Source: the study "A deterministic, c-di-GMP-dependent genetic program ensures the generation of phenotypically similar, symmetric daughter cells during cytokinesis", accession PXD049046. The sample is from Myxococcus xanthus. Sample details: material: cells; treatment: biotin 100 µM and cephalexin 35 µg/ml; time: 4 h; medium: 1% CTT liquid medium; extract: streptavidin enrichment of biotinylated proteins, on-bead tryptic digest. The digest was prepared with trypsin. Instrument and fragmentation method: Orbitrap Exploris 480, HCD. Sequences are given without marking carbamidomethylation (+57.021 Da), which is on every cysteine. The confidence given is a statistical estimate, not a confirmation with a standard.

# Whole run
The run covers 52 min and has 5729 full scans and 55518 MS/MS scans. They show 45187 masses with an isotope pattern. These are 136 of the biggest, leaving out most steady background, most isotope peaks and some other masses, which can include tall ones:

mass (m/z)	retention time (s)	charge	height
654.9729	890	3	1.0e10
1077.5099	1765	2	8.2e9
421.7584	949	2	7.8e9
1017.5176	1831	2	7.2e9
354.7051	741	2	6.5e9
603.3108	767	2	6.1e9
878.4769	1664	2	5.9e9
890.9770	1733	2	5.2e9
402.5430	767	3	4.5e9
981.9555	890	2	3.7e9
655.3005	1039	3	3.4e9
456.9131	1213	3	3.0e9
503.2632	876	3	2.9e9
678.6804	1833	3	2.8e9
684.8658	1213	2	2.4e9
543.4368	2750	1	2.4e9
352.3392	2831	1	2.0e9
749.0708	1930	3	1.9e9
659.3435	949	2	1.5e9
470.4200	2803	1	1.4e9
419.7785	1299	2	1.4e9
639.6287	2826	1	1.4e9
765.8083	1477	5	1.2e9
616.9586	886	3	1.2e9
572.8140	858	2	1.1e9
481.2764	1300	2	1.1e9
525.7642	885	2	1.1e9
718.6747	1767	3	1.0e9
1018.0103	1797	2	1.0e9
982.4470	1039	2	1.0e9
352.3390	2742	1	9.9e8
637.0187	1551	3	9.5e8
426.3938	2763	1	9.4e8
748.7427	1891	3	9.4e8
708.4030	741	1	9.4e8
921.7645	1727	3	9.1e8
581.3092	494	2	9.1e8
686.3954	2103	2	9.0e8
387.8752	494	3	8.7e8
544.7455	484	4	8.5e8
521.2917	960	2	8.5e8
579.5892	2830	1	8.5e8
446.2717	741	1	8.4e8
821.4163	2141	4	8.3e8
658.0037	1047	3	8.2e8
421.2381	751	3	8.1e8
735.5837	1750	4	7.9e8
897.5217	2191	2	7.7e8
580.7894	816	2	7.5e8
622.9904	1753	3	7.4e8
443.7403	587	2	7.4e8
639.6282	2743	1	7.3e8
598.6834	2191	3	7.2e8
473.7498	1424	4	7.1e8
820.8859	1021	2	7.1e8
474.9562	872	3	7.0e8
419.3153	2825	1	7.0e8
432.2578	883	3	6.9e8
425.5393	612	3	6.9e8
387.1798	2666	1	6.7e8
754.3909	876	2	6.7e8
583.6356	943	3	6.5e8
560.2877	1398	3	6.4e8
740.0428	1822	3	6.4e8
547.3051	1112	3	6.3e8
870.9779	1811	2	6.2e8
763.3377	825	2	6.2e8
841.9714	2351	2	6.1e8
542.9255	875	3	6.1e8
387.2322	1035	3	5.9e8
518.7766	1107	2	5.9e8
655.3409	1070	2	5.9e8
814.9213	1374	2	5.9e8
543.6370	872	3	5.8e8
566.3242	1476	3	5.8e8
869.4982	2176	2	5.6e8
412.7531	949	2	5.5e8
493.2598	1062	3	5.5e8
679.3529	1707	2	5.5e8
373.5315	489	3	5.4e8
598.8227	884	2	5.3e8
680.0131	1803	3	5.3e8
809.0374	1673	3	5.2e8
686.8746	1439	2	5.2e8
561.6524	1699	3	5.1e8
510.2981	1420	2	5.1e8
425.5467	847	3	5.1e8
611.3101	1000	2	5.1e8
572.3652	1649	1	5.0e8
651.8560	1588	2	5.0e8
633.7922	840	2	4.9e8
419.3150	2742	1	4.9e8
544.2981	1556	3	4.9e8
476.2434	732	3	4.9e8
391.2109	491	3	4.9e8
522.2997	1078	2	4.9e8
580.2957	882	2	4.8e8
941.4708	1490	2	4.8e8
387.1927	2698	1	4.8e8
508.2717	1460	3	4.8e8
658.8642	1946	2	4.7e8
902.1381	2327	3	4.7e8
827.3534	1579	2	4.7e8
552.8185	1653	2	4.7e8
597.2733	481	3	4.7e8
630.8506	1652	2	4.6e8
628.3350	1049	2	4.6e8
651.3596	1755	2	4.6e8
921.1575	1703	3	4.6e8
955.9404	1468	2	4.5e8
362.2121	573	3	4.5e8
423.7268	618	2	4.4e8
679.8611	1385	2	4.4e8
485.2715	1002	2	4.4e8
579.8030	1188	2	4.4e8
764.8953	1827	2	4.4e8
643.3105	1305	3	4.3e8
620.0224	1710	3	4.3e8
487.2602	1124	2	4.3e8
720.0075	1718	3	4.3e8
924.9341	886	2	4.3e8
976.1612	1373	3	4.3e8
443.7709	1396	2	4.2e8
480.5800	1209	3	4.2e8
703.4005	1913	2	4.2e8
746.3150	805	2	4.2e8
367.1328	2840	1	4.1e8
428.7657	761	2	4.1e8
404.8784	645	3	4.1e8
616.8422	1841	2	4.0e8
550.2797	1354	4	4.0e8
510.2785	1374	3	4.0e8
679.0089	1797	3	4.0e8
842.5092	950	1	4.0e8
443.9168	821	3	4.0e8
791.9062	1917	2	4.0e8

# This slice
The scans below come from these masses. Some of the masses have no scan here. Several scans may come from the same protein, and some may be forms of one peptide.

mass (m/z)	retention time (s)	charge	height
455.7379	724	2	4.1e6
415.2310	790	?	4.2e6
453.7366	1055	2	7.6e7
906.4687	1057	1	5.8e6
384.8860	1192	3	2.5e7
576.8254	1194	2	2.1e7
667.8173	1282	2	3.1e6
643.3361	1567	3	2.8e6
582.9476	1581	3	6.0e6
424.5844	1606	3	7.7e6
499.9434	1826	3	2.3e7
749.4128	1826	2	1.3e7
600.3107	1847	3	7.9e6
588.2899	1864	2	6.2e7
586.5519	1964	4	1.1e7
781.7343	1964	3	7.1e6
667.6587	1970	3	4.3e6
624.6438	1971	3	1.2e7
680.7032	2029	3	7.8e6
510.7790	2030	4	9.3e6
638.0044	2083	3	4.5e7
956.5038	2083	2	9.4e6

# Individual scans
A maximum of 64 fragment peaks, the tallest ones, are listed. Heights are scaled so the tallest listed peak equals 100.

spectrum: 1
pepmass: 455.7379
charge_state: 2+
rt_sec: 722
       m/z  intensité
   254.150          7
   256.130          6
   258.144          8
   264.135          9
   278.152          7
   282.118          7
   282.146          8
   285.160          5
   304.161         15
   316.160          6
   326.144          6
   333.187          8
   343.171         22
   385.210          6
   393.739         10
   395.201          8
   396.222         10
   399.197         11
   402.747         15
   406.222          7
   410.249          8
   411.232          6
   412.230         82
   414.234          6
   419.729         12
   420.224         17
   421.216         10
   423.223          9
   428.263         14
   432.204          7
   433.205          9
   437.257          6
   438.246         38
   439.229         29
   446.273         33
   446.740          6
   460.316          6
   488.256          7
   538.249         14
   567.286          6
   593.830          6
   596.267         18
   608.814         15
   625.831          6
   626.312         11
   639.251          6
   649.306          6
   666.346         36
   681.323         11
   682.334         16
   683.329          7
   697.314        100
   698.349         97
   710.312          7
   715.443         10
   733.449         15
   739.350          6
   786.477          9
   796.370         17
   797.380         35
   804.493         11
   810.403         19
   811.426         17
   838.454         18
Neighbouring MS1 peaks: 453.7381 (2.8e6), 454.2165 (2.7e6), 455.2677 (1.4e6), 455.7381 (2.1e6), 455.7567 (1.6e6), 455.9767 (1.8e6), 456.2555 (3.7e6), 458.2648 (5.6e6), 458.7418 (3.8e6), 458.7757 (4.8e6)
Ions assigned:
423.22	y3
538.25	y4
666.35	y5
797.38	y6
399.20	y6(2+)
488.26	b4
258.14	y2-18
ID: LMKDFEK [70%]; VITYEER picked at isotope +1 [5%]
Source protein: Signal recognition particle protein (ffh, Q1D2W0), if the peptide is right

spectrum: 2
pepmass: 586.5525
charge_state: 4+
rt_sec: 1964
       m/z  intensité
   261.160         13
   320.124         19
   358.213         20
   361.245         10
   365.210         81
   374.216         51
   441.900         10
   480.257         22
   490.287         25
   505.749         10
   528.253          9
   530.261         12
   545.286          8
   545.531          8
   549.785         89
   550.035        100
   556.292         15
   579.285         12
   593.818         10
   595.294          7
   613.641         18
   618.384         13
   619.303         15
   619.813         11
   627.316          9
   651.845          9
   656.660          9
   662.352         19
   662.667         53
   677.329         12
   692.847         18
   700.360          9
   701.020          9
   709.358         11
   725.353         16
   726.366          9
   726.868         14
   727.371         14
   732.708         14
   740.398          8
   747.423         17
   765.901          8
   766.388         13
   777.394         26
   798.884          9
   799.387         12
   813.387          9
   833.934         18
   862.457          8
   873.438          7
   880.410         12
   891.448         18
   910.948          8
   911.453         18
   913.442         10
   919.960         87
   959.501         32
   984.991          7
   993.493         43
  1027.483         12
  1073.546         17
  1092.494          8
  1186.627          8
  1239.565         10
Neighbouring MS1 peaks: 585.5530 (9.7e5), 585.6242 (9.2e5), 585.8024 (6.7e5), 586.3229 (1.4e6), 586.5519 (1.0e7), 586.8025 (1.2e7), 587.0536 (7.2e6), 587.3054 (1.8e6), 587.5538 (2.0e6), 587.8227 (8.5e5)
Ions assigned:
361.25	y3
490.29	y4
618.38	y5
747.42	y6
374.22	y6(2+)
862.46	y7
959.50	y8
480.26	y8(2+)
1073.55	y9
1186.63	y10
593.82	y10(2+)
662.35	y11(2+)
441.90	y11(3+)
726.87	y12(2+)
777.39	y13(2+)
833.93	y14(2+)
556.29	y14(3+)
919.96	y16(2+)
613.64	y16(3+)
993.49	y17(2+)
662.67	y17(3+)
700.36	y18(3+)
732.71	y19(3+)
549.79	y19(4+)
358.21	b3
677.33	b6
579.29	b10(2+)
692.85	b12(2+)
798.88	b14(2+)
365.21	y6-18(2+)
910.95	y16-18(2+)
911.45	y16-17(2+)
984.99	y17-17(2+)
261.16	int. LF
320.12	int. FGD
530.26	int. PLFGD
550.04	y19(4+)+i
727.37	y12(2+)+i
799.39	b14(2+)+i
ID: FPLFGDLTEHLNPDEKELTK [99%]
Source protein: Signal recognition particle protein (ffh, Q1D2W0)

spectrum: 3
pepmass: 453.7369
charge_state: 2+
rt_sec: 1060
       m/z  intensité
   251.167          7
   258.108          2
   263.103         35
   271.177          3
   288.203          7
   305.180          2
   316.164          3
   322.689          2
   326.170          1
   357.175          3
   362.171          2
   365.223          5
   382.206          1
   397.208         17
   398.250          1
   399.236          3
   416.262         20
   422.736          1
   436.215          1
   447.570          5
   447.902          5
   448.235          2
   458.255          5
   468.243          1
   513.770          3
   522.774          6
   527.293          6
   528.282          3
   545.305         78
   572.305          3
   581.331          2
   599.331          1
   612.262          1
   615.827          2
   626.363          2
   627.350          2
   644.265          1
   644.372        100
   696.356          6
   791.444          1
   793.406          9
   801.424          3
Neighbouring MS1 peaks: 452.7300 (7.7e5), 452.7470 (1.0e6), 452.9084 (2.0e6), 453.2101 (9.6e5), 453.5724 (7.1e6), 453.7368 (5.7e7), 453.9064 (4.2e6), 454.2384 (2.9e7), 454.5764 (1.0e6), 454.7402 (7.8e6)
Ions assigned:
288.20	y2
416.26	y3
545.31	y4
644.37	y5
322.69	y5(2+)
791.44	y6
263.10	b2
362.17	b3
271.18	y2-17
398.25	y3-18
399.24	y3-17
527.29	y4-18
528.28	y4-17
626.36	y5-18
627.35	y5-17
258.11	int. EQ
357.18	int. VEQ
ID: DFVEQIR [99%]
Source protein: Signal recognition particle protein (ffh, Q1D2W0)

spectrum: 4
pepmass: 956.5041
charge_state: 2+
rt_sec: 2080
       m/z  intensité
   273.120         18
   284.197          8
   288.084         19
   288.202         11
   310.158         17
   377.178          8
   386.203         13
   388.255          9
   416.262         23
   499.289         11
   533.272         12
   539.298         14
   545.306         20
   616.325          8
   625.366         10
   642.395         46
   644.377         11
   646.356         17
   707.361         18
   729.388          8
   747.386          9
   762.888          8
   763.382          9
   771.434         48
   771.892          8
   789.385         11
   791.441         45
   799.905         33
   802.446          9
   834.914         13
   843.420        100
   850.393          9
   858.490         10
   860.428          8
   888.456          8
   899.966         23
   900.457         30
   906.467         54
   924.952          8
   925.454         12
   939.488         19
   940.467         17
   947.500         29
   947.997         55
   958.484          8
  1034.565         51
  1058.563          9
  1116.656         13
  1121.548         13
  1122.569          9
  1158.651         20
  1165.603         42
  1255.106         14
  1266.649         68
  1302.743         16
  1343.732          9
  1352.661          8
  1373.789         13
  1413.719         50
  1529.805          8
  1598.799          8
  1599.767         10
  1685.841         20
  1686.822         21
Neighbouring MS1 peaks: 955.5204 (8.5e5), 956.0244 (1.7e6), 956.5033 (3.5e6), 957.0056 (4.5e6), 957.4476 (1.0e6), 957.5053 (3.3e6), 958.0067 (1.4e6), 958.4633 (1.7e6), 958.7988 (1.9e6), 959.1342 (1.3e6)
Relative to scan 3, this peptide measures about 1005.53 Da heavier. Recurring here: that scan's y2, y3, y4, y5 and y6.
Ions assigned:
288.20	y2
416.26	y3
545.31	y4
644.38	y5
791.44	y6
906.47	y7
1034.57	y8
1165.60	y9
1266.65	y10
1413.72	y11
707.36	y11(2+)
1598.80	y13
799.91	y13(2+)
1685.84	y14
843.42	y14(2+)
899.97	y15(2+)
499.29	b5
646.36	b6
888.46	y7-18
762.89	y12-17(2+)
834.91	y14-17(2+)
729.39	b7-18
860.43	b8-18
947.50	precursor-18(2+)
948.00	precursor-17(2+)
273.12	int. SGQ
386.20	int. LSGQ
ID: LLSGQFTMKDFVEQIR [99%]
Source protein: Signal recognition particle protein (ffh, Q1D2W0)

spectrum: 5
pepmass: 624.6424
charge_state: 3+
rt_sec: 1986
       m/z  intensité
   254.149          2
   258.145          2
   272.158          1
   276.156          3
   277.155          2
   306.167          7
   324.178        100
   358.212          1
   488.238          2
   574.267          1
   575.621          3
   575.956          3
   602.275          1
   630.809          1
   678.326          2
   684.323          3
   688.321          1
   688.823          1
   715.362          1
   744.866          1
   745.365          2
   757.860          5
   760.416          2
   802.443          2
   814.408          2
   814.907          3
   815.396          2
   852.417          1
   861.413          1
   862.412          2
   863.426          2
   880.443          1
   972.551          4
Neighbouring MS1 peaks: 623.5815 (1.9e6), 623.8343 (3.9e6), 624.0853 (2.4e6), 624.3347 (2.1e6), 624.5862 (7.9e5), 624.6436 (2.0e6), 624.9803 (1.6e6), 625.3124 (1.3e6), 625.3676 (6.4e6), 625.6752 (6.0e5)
Compared with scan 2, the neutral mass is about 471.28 Da lighter. Shared peaks include scan 2's b3. Shifted by that mass, divided by the ion's charge: that scan's y6 to 276.16 (y2 here), y9 to 602.28 (y5 here), y10 to 715.36 (y6 here), y16(2+) to 684.32 (y12(2+) here), y17(2+) to 757.86 (y13(2+) here).
Ions assigned:
276.16	y2
488.24	y4
602.28	y5
715.36	y6
852.42	y7
684.32	y12(2+)
757.86	y13(2+)
814.41	y14(2+)
575.62	y15(3+)
358.21	b3
863.43	b15(2+)
258.15	y2-18
575.96	y15(3+)+i
814.91	y14(2+)+i
ID: FPLFGDLTEHLNPDEK [90%]
Source protein: Signal recognition particle protein (ffh, Q1D2W0)

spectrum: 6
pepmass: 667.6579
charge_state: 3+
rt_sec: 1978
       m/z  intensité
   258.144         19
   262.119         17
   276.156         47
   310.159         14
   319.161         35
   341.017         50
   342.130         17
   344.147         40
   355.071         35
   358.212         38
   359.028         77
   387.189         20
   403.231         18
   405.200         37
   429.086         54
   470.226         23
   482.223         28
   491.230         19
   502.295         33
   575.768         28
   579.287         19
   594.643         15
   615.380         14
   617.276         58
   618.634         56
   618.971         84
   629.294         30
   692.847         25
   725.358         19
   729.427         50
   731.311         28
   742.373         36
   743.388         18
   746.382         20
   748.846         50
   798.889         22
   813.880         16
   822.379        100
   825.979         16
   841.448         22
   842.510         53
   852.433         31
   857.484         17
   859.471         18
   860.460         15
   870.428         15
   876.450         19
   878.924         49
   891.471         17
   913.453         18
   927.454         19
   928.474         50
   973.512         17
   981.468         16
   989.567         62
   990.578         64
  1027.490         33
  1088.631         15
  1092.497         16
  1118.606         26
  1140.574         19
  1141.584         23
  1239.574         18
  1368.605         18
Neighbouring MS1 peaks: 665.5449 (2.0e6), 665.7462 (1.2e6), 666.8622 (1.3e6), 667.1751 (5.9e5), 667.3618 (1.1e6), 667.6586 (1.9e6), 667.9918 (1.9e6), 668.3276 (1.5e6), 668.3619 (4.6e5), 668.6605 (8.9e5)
Compared with scan 5, the neutral mass is about 129.05 Da heavier. Shared peaks include that scan's b3. Moved by the same mass, divided by the ion's charge: scan 5's y2 to 405.20 (y3 here), y4 to 617.28 (y5 here), y5 to 731.31 (y6 here), y7 to 981.47 (y8 here), y12(2+) to 748.85 (y13(2+) here).
Ions assigned:
276.16	y2
405.20	y3
617.28	y5
731.31	y6
981.47	y8
491.23	y8(2+)
748.85	y13(2+)
822.38	y14(2+)
878.92	y15(2+)
618.63	y16(3+)
358.21	b3
891.47	b8
579.29	b10(2+)
692.85	b12(2+)
798.89	b14(2+)
927.45	b16(2+)
258.14	y2-18
387.19	y3-18
482.22	y8-18(2+)
1092.50	y9-18
813.88	y14-17(2+)
342.13	int. PDE
470.23	int. PDEK
618.97	y16(3+)+i
ID: FPLFGDLTEHLNPDEKE [99%]
Source protein: Signal recognition particle protein (ffh, Q1D2W0)

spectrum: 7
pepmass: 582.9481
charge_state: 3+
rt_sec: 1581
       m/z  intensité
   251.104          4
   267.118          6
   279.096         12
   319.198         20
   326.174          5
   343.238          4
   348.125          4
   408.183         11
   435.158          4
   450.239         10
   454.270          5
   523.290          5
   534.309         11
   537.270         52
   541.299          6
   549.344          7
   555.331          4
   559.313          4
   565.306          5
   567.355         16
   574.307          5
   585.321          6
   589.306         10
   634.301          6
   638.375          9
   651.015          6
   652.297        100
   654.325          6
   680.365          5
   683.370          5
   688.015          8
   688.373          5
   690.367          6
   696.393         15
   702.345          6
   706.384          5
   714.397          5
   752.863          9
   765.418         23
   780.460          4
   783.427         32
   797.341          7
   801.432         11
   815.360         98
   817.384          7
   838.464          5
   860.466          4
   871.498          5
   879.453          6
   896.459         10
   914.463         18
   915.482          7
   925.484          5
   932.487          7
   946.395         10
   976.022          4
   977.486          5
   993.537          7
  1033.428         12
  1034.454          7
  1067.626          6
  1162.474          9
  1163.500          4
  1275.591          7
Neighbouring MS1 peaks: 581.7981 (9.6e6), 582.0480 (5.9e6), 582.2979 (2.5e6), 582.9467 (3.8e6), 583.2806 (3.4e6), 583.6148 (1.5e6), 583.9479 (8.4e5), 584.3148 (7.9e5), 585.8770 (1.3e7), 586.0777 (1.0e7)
Ions assigned:
319.20	y3
450.24	y4
537.27	y5
652.30	y6
815.36	y7
408.18	y7(2+)
946.40	y8
1033.43	y9
1162.47	y10
752.86	y13(2+)
714.40	b6
801.43	b7
932.49	b8
797.34	y7-18
326.17	b3-18
454.27	b4-18
567.36	b5-18
696.39	b6-18
783.43	b7-18
914.46	b8-18
251.10	int. YD-28
279.10	int. YD
348.13	int. ESM
ID: ELTKIESMYDSMTAK [99%]
Source protein: Signal recognition particle protein (ffh, Q1D2W0)

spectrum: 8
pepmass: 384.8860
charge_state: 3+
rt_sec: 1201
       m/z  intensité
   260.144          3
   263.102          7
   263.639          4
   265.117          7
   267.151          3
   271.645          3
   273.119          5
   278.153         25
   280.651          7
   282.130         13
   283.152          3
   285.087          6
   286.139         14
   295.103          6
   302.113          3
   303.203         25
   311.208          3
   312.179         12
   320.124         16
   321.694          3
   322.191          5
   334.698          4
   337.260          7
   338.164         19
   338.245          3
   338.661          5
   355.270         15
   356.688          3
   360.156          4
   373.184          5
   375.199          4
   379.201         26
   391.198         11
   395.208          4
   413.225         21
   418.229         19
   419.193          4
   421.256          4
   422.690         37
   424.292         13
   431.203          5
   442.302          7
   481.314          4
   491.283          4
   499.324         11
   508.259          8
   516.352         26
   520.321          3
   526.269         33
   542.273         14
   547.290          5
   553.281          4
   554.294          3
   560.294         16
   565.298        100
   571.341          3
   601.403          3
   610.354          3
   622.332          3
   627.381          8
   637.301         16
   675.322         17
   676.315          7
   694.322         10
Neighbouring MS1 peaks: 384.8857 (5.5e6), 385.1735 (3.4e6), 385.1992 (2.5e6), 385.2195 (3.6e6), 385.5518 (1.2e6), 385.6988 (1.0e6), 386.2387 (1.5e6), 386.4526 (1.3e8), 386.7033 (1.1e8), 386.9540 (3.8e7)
Ions assigned:
278.15	y2
379.20	y3
526.27	y4
263.64	y4(2+)
355.27	b3
442.30	b4
499.32	b5
627.38	b6
260.14	y2-18
508.26	y4-18
637.30	y5-17
694.32	y6-17
337.26	b3-18
338.25	b3-17
424.29	b4-18
481.31	b5-18
610.35	b6-17
273.12	int. SGQ
ID: KLLSGQFTMK [99%]
Source protein: Signal recognition particle protein (ffh, Q1D2W0)

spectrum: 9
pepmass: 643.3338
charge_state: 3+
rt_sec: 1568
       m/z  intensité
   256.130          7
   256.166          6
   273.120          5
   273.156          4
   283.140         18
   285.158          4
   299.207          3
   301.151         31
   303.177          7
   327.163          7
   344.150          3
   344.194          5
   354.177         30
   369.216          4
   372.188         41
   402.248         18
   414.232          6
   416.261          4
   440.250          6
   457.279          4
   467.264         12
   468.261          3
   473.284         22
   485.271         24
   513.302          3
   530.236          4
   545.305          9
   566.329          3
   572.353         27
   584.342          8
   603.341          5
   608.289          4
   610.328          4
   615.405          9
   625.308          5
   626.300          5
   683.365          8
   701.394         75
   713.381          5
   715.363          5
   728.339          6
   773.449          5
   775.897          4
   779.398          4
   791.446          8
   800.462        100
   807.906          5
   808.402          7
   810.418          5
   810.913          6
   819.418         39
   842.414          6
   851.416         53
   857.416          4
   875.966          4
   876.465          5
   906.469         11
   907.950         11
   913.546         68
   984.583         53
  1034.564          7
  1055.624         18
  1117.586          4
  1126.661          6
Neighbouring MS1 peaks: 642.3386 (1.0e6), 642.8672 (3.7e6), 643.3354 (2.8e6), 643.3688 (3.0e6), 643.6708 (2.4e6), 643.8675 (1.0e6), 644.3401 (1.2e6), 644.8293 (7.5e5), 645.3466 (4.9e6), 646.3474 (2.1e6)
Relative to scan 4, this peptide measures about 15.99 Da heavier. The peaks in common include scan 4's y3, y4, y6, y7 and y8. Moved by the same mass, divided by the ion's charge: scan 4's y11(2+) to 715.36, y13(2+) to 807.91, y14(2+) to 851.42, y15(2+) to 907.95.
Ions assigned:
416.26	y3
545.31	y4
273.16	y4(2+)
791.45	y6
906.47	y7
1034.56	y8
715.36	y11(2+)
779.40	y12(2+)
807.91	y13(2+)
851.42	y14(2+)
907.95	y15(2+)
683.37	y11-64(2+)
819.42	y14-64(2+)
842.41	y14-18(2+)
875.97	y15-64(2+)
808.40	y13(2+)+i
876.47	y15-64(2+)+i
ID: LLSGQFTM[+15.9949]KDFVEQIR [90%]
Source protein: Signal recognition particle protein (ffh, Q1D2W0)
Probable co-eluting peptide: SAAAALVEVAVQR (2+, m/z 642.87): b4 301.15, y2 303.18, b5 372.19, y3 402.25, y4 473.28, b6 485.27, y5 572.35, b7 584.34, y6 701.39, b8 713.38, y7 800.46, y8 913.55, y9 984.58, y10 1055.62, y11 1126.66

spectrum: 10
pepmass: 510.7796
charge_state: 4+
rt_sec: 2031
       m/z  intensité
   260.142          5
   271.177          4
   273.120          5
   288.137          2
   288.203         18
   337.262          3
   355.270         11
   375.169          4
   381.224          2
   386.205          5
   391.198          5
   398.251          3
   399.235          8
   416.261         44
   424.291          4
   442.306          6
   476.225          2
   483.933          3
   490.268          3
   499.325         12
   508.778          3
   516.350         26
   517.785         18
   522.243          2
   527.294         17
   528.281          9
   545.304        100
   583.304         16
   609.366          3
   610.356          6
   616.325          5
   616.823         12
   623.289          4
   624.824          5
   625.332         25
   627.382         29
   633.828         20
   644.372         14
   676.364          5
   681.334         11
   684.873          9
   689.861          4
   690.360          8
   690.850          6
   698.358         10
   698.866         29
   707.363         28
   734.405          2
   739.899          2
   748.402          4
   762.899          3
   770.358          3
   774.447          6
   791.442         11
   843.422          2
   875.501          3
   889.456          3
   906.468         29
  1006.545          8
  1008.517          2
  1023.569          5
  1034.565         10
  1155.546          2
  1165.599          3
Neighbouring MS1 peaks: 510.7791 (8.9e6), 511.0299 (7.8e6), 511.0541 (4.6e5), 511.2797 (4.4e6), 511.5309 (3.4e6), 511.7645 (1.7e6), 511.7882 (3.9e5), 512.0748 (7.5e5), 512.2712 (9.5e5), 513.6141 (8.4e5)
Relative to scan 4, the neutral mass is about 128.10 Da heavier. The peaks in common include that scan's y4, y5, y6, y7, y8, y9, y11(2+) and y14(2+). Shifted by that mass: scan 4's b5 to 627.38 (b6 here), b6 to 774.45 (b7 here).
Ions assigned:
288.20	y2
416.26	y3
545.30	y4
644.37	y5
791.44	y6
906.47	y7
1034.57	y8
517.79	y8(2+)
1165.60	y9
583.30	y9(2+)
633.83	y10(2+)
707.36	y11(2+)
843.42	y14(2+)
355.27	b3
442.31	b4
499.33	b5
627.38	b6
774.45	b7
875.50	b8
1006.55	b9
625.33	b11(2+)
698.87	b12(2+)
748.40	b13(2+)
271.18	y2-17
398.25	y3-18
399.24	y3-17
527.29	y4-18
528.28	y4-17
508.78	y8-18(2+)
624.82	y10-18(2+)
698.36	y11-18(2+)
337.26	b3-18
424.29	b4-18
609.37	b6-18
610.36	b6-17
616.33	b11-18(2+)
616.82	b11-17(2+)
689.86	b12-18(2+)
690.36	b12-17(2+)
260.14	int. MK
273.12	int. SGQ
375.17	int. MKD
386.21	int. LSGQ
391.20	int. KDF
490.27	int. KDFV
ID: KLLSGQFTMKDFVEQIR [99%]
Source protein: Signal recognition particle protein (ffh, Q1D2W0)

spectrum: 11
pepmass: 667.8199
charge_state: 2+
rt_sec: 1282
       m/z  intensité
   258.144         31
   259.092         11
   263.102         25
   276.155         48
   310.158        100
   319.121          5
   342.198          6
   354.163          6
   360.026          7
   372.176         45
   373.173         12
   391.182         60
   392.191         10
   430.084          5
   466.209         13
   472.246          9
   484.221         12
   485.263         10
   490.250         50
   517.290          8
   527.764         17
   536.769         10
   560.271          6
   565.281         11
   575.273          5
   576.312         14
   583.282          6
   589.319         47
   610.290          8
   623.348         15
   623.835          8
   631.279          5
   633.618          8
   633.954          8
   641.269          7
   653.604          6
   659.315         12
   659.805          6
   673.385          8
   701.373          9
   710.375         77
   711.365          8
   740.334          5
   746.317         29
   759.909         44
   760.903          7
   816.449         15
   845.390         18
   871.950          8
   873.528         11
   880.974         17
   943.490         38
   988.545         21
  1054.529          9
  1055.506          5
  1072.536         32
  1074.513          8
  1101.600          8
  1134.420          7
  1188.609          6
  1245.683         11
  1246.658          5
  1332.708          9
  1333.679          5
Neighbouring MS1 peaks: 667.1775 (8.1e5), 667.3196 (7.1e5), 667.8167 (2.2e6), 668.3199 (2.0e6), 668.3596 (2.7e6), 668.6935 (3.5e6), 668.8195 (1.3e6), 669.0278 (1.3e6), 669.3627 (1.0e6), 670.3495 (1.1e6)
Ions assigned:
276.16	y2
391.18	y3
490.25	y4
589.32	y5
943.49	y6
472.25	y6(2+)
1072.54	y7
536.77	y7(2+)
263.10	b2
746.32	b4
845.39	b5
258.14	y2-18
373.17	y3-18
1054.53	y7-18
1055.51	y7-17
527.76	y7-18(2+)
466.21	int. EK[+226.0776]-18
484.22	int. EK[+226.0776]
ID: DFEK[+226.0776]VVDEK [90%]
Source protein: Signal recognition particle protein (ffh, Q1D2W0)

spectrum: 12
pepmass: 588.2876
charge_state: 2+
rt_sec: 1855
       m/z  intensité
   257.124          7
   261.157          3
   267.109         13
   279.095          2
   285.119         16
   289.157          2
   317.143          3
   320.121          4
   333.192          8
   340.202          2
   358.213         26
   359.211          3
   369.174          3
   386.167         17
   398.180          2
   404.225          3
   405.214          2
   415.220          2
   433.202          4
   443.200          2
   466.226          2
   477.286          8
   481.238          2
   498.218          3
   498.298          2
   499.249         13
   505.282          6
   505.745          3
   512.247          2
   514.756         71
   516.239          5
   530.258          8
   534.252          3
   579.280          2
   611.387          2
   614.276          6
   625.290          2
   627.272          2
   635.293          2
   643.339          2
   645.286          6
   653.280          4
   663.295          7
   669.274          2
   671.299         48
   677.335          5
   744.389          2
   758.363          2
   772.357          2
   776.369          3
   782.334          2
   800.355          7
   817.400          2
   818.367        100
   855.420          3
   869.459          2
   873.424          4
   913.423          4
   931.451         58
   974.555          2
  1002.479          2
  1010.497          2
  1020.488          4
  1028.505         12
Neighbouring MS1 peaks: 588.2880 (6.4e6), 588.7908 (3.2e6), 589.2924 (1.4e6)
Ions assigned:
285.12	y2
386.17	y3
499.25	y4
614.28	y5
671.30	y6
818.37	y7
931.45	y8
466.23	y8(2+)
1028.51	y9
514.76	y9(2+)
358.21	b3
505.28	b4
677.34	b6
267.11	y2-18
481.24	y4-18
653.28	y6-18
800.36	y7-18
1010.50	y9-18
505.75	y9-18(2+)
340.20	b3-18
1002.48	b9-18
477.29	a4
579.28	precursor-18(2+)
261.16	int. LF
320.12	int. FGD
530.26	int. PLFGD
ID: FPLFGDLTEH [99%]
Source protein: Signal recognition particle protein (ffh, Q1D2W0)

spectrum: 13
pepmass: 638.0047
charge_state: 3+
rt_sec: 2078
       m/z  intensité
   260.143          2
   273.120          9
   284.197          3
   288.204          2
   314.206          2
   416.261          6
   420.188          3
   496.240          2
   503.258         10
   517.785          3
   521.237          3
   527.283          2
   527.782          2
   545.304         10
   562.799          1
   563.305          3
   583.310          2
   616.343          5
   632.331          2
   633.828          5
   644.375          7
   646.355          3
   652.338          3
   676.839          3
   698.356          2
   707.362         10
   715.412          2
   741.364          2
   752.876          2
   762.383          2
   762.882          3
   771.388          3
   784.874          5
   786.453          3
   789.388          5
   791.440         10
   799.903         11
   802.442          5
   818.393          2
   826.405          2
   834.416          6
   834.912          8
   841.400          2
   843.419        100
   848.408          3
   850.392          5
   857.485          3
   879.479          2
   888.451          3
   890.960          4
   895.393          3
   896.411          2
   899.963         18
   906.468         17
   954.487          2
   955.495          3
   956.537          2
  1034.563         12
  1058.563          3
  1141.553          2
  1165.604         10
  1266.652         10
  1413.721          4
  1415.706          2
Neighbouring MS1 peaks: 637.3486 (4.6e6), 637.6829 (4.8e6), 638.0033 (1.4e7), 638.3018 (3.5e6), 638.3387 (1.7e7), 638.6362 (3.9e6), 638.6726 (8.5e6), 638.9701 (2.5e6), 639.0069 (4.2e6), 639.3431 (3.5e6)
The same neutral mass as scan 4, at another charge and at about the same time. The peaks in common include that scan's y8, y9, y10, y11, y11(2+), y13(2+), y14(2+) and y15(2+).
Ions assigned:
288.20	y2
416.26	y3
545.30	y4
644.38	y5
791.44	y6
906.47	y7
1034.56	y8
517.79	y8(2+)
1165.60	y9
583.31	y9(2+)
1266.65	y10
633.83	y10(2+)
1413.72	y11
707.36	y11(2+)
771.39	y12(2+)
799.90	y13(2+)
843.42	y14(2+)
899.96	y15(2+)
314.21	b3
646.36	b6
888.45	y7-18
698.36	y11-18(2+)
762.38	y12-18(2+)
762.88	y12-17(2+)
834.42	y14-18(2+)
834.91	y14-17(2+)
890.96	y15-18(2+)
632.33	precursor-17(3+)
260.14	int. MK
273.12	int. SGQ
420.19	int. SGQF
ID: LLSGQFTMKDFVEQIR [99%]
Source protein: Signal recognition particle protein (ffh, Q1D2W0)
Probable co-eluting peptide: LAVVGEDAAQVAAVLGAAER (3+, m/z 637.35): b3 284.20, y5 503.26, y6 616.34, y7 715.41, y9 857.49, b10 954.49

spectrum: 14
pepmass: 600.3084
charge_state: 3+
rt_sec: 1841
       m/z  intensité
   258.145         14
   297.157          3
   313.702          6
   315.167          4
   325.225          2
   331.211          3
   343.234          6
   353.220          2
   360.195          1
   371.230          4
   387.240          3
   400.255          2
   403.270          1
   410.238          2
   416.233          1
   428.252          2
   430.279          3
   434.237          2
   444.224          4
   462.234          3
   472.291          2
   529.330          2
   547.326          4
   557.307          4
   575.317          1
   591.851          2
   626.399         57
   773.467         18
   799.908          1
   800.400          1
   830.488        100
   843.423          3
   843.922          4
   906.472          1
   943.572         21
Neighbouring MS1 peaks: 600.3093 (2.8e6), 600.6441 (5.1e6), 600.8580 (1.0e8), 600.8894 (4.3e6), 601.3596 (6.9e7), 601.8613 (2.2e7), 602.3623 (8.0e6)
Relative to scan 13, the neutral mass is about 113.09 Da lighter. Shared peaks include scan 13's y7, y13(2+) and y14(2+).
Ions assigned:
906.47	y7
799.91	y13(2+)
843.42	y14(2+)
258.15	b3
843.92	y14(2+)+i
ID: LSGQFTMKDFVEQIR [60%]
Source protein: Signal recognition particle protein (ffh, Q1D2W0), if the peptide is right

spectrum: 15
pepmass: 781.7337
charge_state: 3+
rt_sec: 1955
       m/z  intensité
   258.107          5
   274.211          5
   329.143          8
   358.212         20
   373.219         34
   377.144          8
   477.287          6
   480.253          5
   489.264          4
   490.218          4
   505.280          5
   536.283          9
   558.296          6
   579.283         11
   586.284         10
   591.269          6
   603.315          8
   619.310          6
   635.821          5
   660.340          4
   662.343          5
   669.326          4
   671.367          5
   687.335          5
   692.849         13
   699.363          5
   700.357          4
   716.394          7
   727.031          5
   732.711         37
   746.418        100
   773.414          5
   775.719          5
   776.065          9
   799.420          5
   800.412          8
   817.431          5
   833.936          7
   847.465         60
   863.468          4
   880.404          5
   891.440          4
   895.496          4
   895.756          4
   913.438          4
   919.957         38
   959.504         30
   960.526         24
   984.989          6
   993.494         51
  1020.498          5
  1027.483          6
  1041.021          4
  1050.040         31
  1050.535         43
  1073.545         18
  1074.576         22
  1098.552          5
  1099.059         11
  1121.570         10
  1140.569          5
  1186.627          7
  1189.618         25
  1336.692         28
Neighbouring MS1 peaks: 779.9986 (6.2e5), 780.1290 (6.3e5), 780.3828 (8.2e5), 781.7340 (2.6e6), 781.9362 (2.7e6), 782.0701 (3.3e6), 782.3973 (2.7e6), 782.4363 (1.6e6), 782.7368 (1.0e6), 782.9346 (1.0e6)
Same neutral mass as scan 2, at another charge and at about the same time. The peaks in common include scan 2's y9, y10, y11(2+), y14(2+), y16(2+), y17(2+), y18(3+) and y19(3+).
Ions assigned:
959.50	y8
480.25	y8(2+)
1073.55	y9
1186.63	y10
662.34	y11(2+)
833.94	y14(2+)
891.44	y15(2+)
919.96	y16(2+)
993.49	y17(2+)
1050.04	y18(2+)
700.36	y18(3+)
1098.55	y19(2+)
732.71	y19(3+)
358.21	b3
505.28	b4
1020.50	b9
579.28	b10(2+)
635.82	b11(2+)
692.85	b12(2+)
1099.06	b19(2+)
984.99	y17-17(2+)
1041.02	y18-18(2+)
477.29	a4
775.72	precursor-18(3+)
776.07	precursor-17(3+)
1050.54	y18(2+)+i
ID: FPLFGDLTEHLNPDEKELTK [99%]
Source protein: Signal recognition particle protein (ffh, Q1D2W0)
Probable co-eluting peptide: ILFDNLTPLYPTR (2+, m/z 781.93): y3 373.22, y4 536.28, b5 603.32, b6 716.39, y6 746.42, y7 847.47, y10 1189.62, y11 1336.69

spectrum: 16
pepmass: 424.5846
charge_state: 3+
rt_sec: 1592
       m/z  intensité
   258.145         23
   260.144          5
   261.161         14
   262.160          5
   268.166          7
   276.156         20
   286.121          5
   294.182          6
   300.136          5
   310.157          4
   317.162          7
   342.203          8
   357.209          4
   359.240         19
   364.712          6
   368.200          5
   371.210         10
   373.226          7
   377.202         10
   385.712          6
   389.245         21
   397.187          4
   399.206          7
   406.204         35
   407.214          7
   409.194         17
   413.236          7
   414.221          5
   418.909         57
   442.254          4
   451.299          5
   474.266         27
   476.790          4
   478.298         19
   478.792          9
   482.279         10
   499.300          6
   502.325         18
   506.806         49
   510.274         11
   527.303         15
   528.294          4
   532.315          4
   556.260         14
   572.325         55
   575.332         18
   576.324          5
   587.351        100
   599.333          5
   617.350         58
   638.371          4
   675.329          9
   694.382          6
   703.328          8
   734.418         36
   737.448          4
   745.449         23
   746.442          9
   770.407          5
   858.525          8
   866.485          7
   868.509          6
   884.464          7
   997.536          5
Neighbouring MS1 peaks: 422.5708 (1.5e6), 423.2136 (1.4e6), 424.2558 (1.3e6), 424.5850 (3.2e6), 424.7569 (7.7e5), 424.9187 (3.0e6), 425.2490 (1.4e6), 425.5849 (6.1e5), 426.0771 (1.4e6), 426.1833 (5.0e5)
Ions assigned:
276.16	y2
389.25	y3
502.33	y4
617.35	y5
745.45	y6
373.23	y6(2+)
858.53	y7
478.30	y8(2+)
506.81	y9(2+)
572.33	y10(2+)
260.14	b2
317.16	b3
414.22	b4
527.30	b5
385.71	b7(2+)
442.25	b8(2+)
258.15	y2-18
599.33	y5-18
364.71	y6-17(2+)
300.14	b3-17
397.19	b4-17
510.27	b5-17
638.37	b6-17
377.20	b7-17(2+)
866.49	b8-17
418.91	precursor-17(3+)
268.17	int. GPL
286.12	int. MGP
342.20	int. DLL
399.21	int. MGPL
ID: KMGPLKDLLEK [99%]
Source protein: Signal recognition particle protein (ffh, Q1D2W0)

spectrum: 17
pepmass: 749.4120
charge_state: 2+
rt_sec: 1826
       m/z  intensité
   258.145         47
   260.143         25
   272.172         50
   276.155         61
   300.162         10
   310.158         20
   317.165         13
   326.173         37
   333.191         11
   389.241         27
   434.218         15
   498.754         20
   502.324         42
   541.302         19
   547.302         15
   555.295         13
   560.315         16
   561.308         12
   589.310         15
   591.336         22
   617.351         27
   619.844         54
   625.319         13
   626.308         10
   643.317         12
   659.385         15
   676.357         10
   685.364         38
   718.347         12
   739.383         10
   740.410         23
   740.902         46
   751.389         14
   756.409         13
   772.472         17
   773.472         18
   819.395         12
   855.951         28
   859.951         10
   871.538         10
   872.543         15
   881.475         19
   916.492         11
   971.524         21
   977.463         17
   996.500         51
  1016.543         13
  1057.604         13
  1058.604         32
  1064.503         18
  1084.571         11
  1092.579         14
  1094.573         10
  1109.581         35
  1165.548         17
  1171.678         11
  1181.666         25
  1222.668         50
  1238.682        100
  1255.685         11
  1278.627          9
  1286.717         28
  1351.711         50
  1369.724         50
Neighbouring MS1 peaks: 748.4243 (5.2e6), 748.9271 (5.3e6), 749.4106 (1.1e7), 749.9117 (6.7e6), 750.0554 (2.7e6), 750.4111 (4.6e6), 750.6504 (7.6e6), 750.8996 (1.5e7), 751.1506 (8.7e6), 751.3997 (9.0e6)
Compared with scan 16, this peptide measures about 226.08 Da heavier. Shared peaks include scan 16's b2, b3, y2, y3, y4 and y5. Shifted by that mass, divided by the ion's charge: scan 16's b7(2+) to 498.75, b8(2+) to 555.30, y6 to 971.52, y8(2+) to 591.34, y9(2+) to 619.84.
Ions assigned:
276.16	y2
389.24	y3
502.32	y4
617.35	y5
971.52	y6
1181.67	y8
591.34	y8(2+)
1238.68	y9
619.84	y9(2+)
1369.72	y10
685.36	y10(2+)
260.14	b2
317.17	b3
881.48	b6
996.50	b7
498.75	b7(2+)
1109.58	b8
555.30	b8(2+)
1222.67	b9
1351.71	b10
676.36	b10(2+)
258.15	y2-18
740.41	precursor-18(2+)
740.90	precursor-17(2+)
ID: KMGPLK[+226.0776]DLLEK [85%]
Source protein: Signal recognition particle protein (ffh, Q1D2W0)

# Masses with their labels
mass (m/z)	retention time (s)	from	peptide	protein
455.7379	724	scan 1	LMKDFEK (uncertain)	ffh, if the peptide is right
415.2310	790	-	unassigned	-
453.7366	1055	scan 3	DFVEQIR	ffh
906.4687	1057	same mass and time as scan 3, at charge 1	DFVEQIR	ffh
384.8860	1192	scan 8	KLLSGQFTMK	ffh
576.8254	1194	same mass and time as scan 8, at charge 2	KLLSGQFTMK	ffh
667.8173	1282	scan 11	DFEK[+226.0776]VVDEK	ffh
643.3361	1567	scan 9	LLSGQFTM[+15.9949]KDFVEQIR	ffh
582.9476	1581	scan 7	ELTKIESMYDSMTAK	ffh
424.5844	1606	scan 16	KMGPLKDLLEK	ffh
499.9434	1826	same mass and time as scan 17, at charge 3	KMGPLK[+226.0776]DLLEK	ffh
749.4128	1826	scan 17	KMGPLK[+226.0776]DLLEK	ffh
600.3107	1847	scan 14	LSGQFTMKDFVEQIR (uncertain)	ffh, if the peptide is right
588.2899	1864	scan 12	FPLFGDLTEH	ffh
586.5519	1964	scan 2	FPLFGDLTEHLNPDEKELTK	ffh
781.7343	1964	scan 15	FPLFGDLTEHLNPDEKELTK	ffh
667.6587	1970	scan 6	FPLFGDLTEHLNPDEKE	ffh
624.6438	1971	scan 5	FPLFGDLTEHLNPDEK	ffh
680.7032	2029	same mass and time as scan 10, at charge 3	KLLSGQFTMKDFVEQIR	ffh
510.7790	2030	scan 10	KLLSGQFTMKDFVEQIR	ffh
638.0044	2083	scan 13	LLSGQFTMKDFVEQIR	ffh
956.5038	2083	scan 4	LLSGQFTMKDFVEQIR	ffh

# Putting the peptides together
- Scans 2, 3, 4, 5, 6, 7, 8, 9, 10, 11, 12, 13, 15, 16 and 17: 11 peptides of Signal recognition particle protein (ffh, Q1D2W0). These scans cover residues 315-323, 331-347 and 351-392 of its 548 residues. Scans 1 and 14 may belong here too.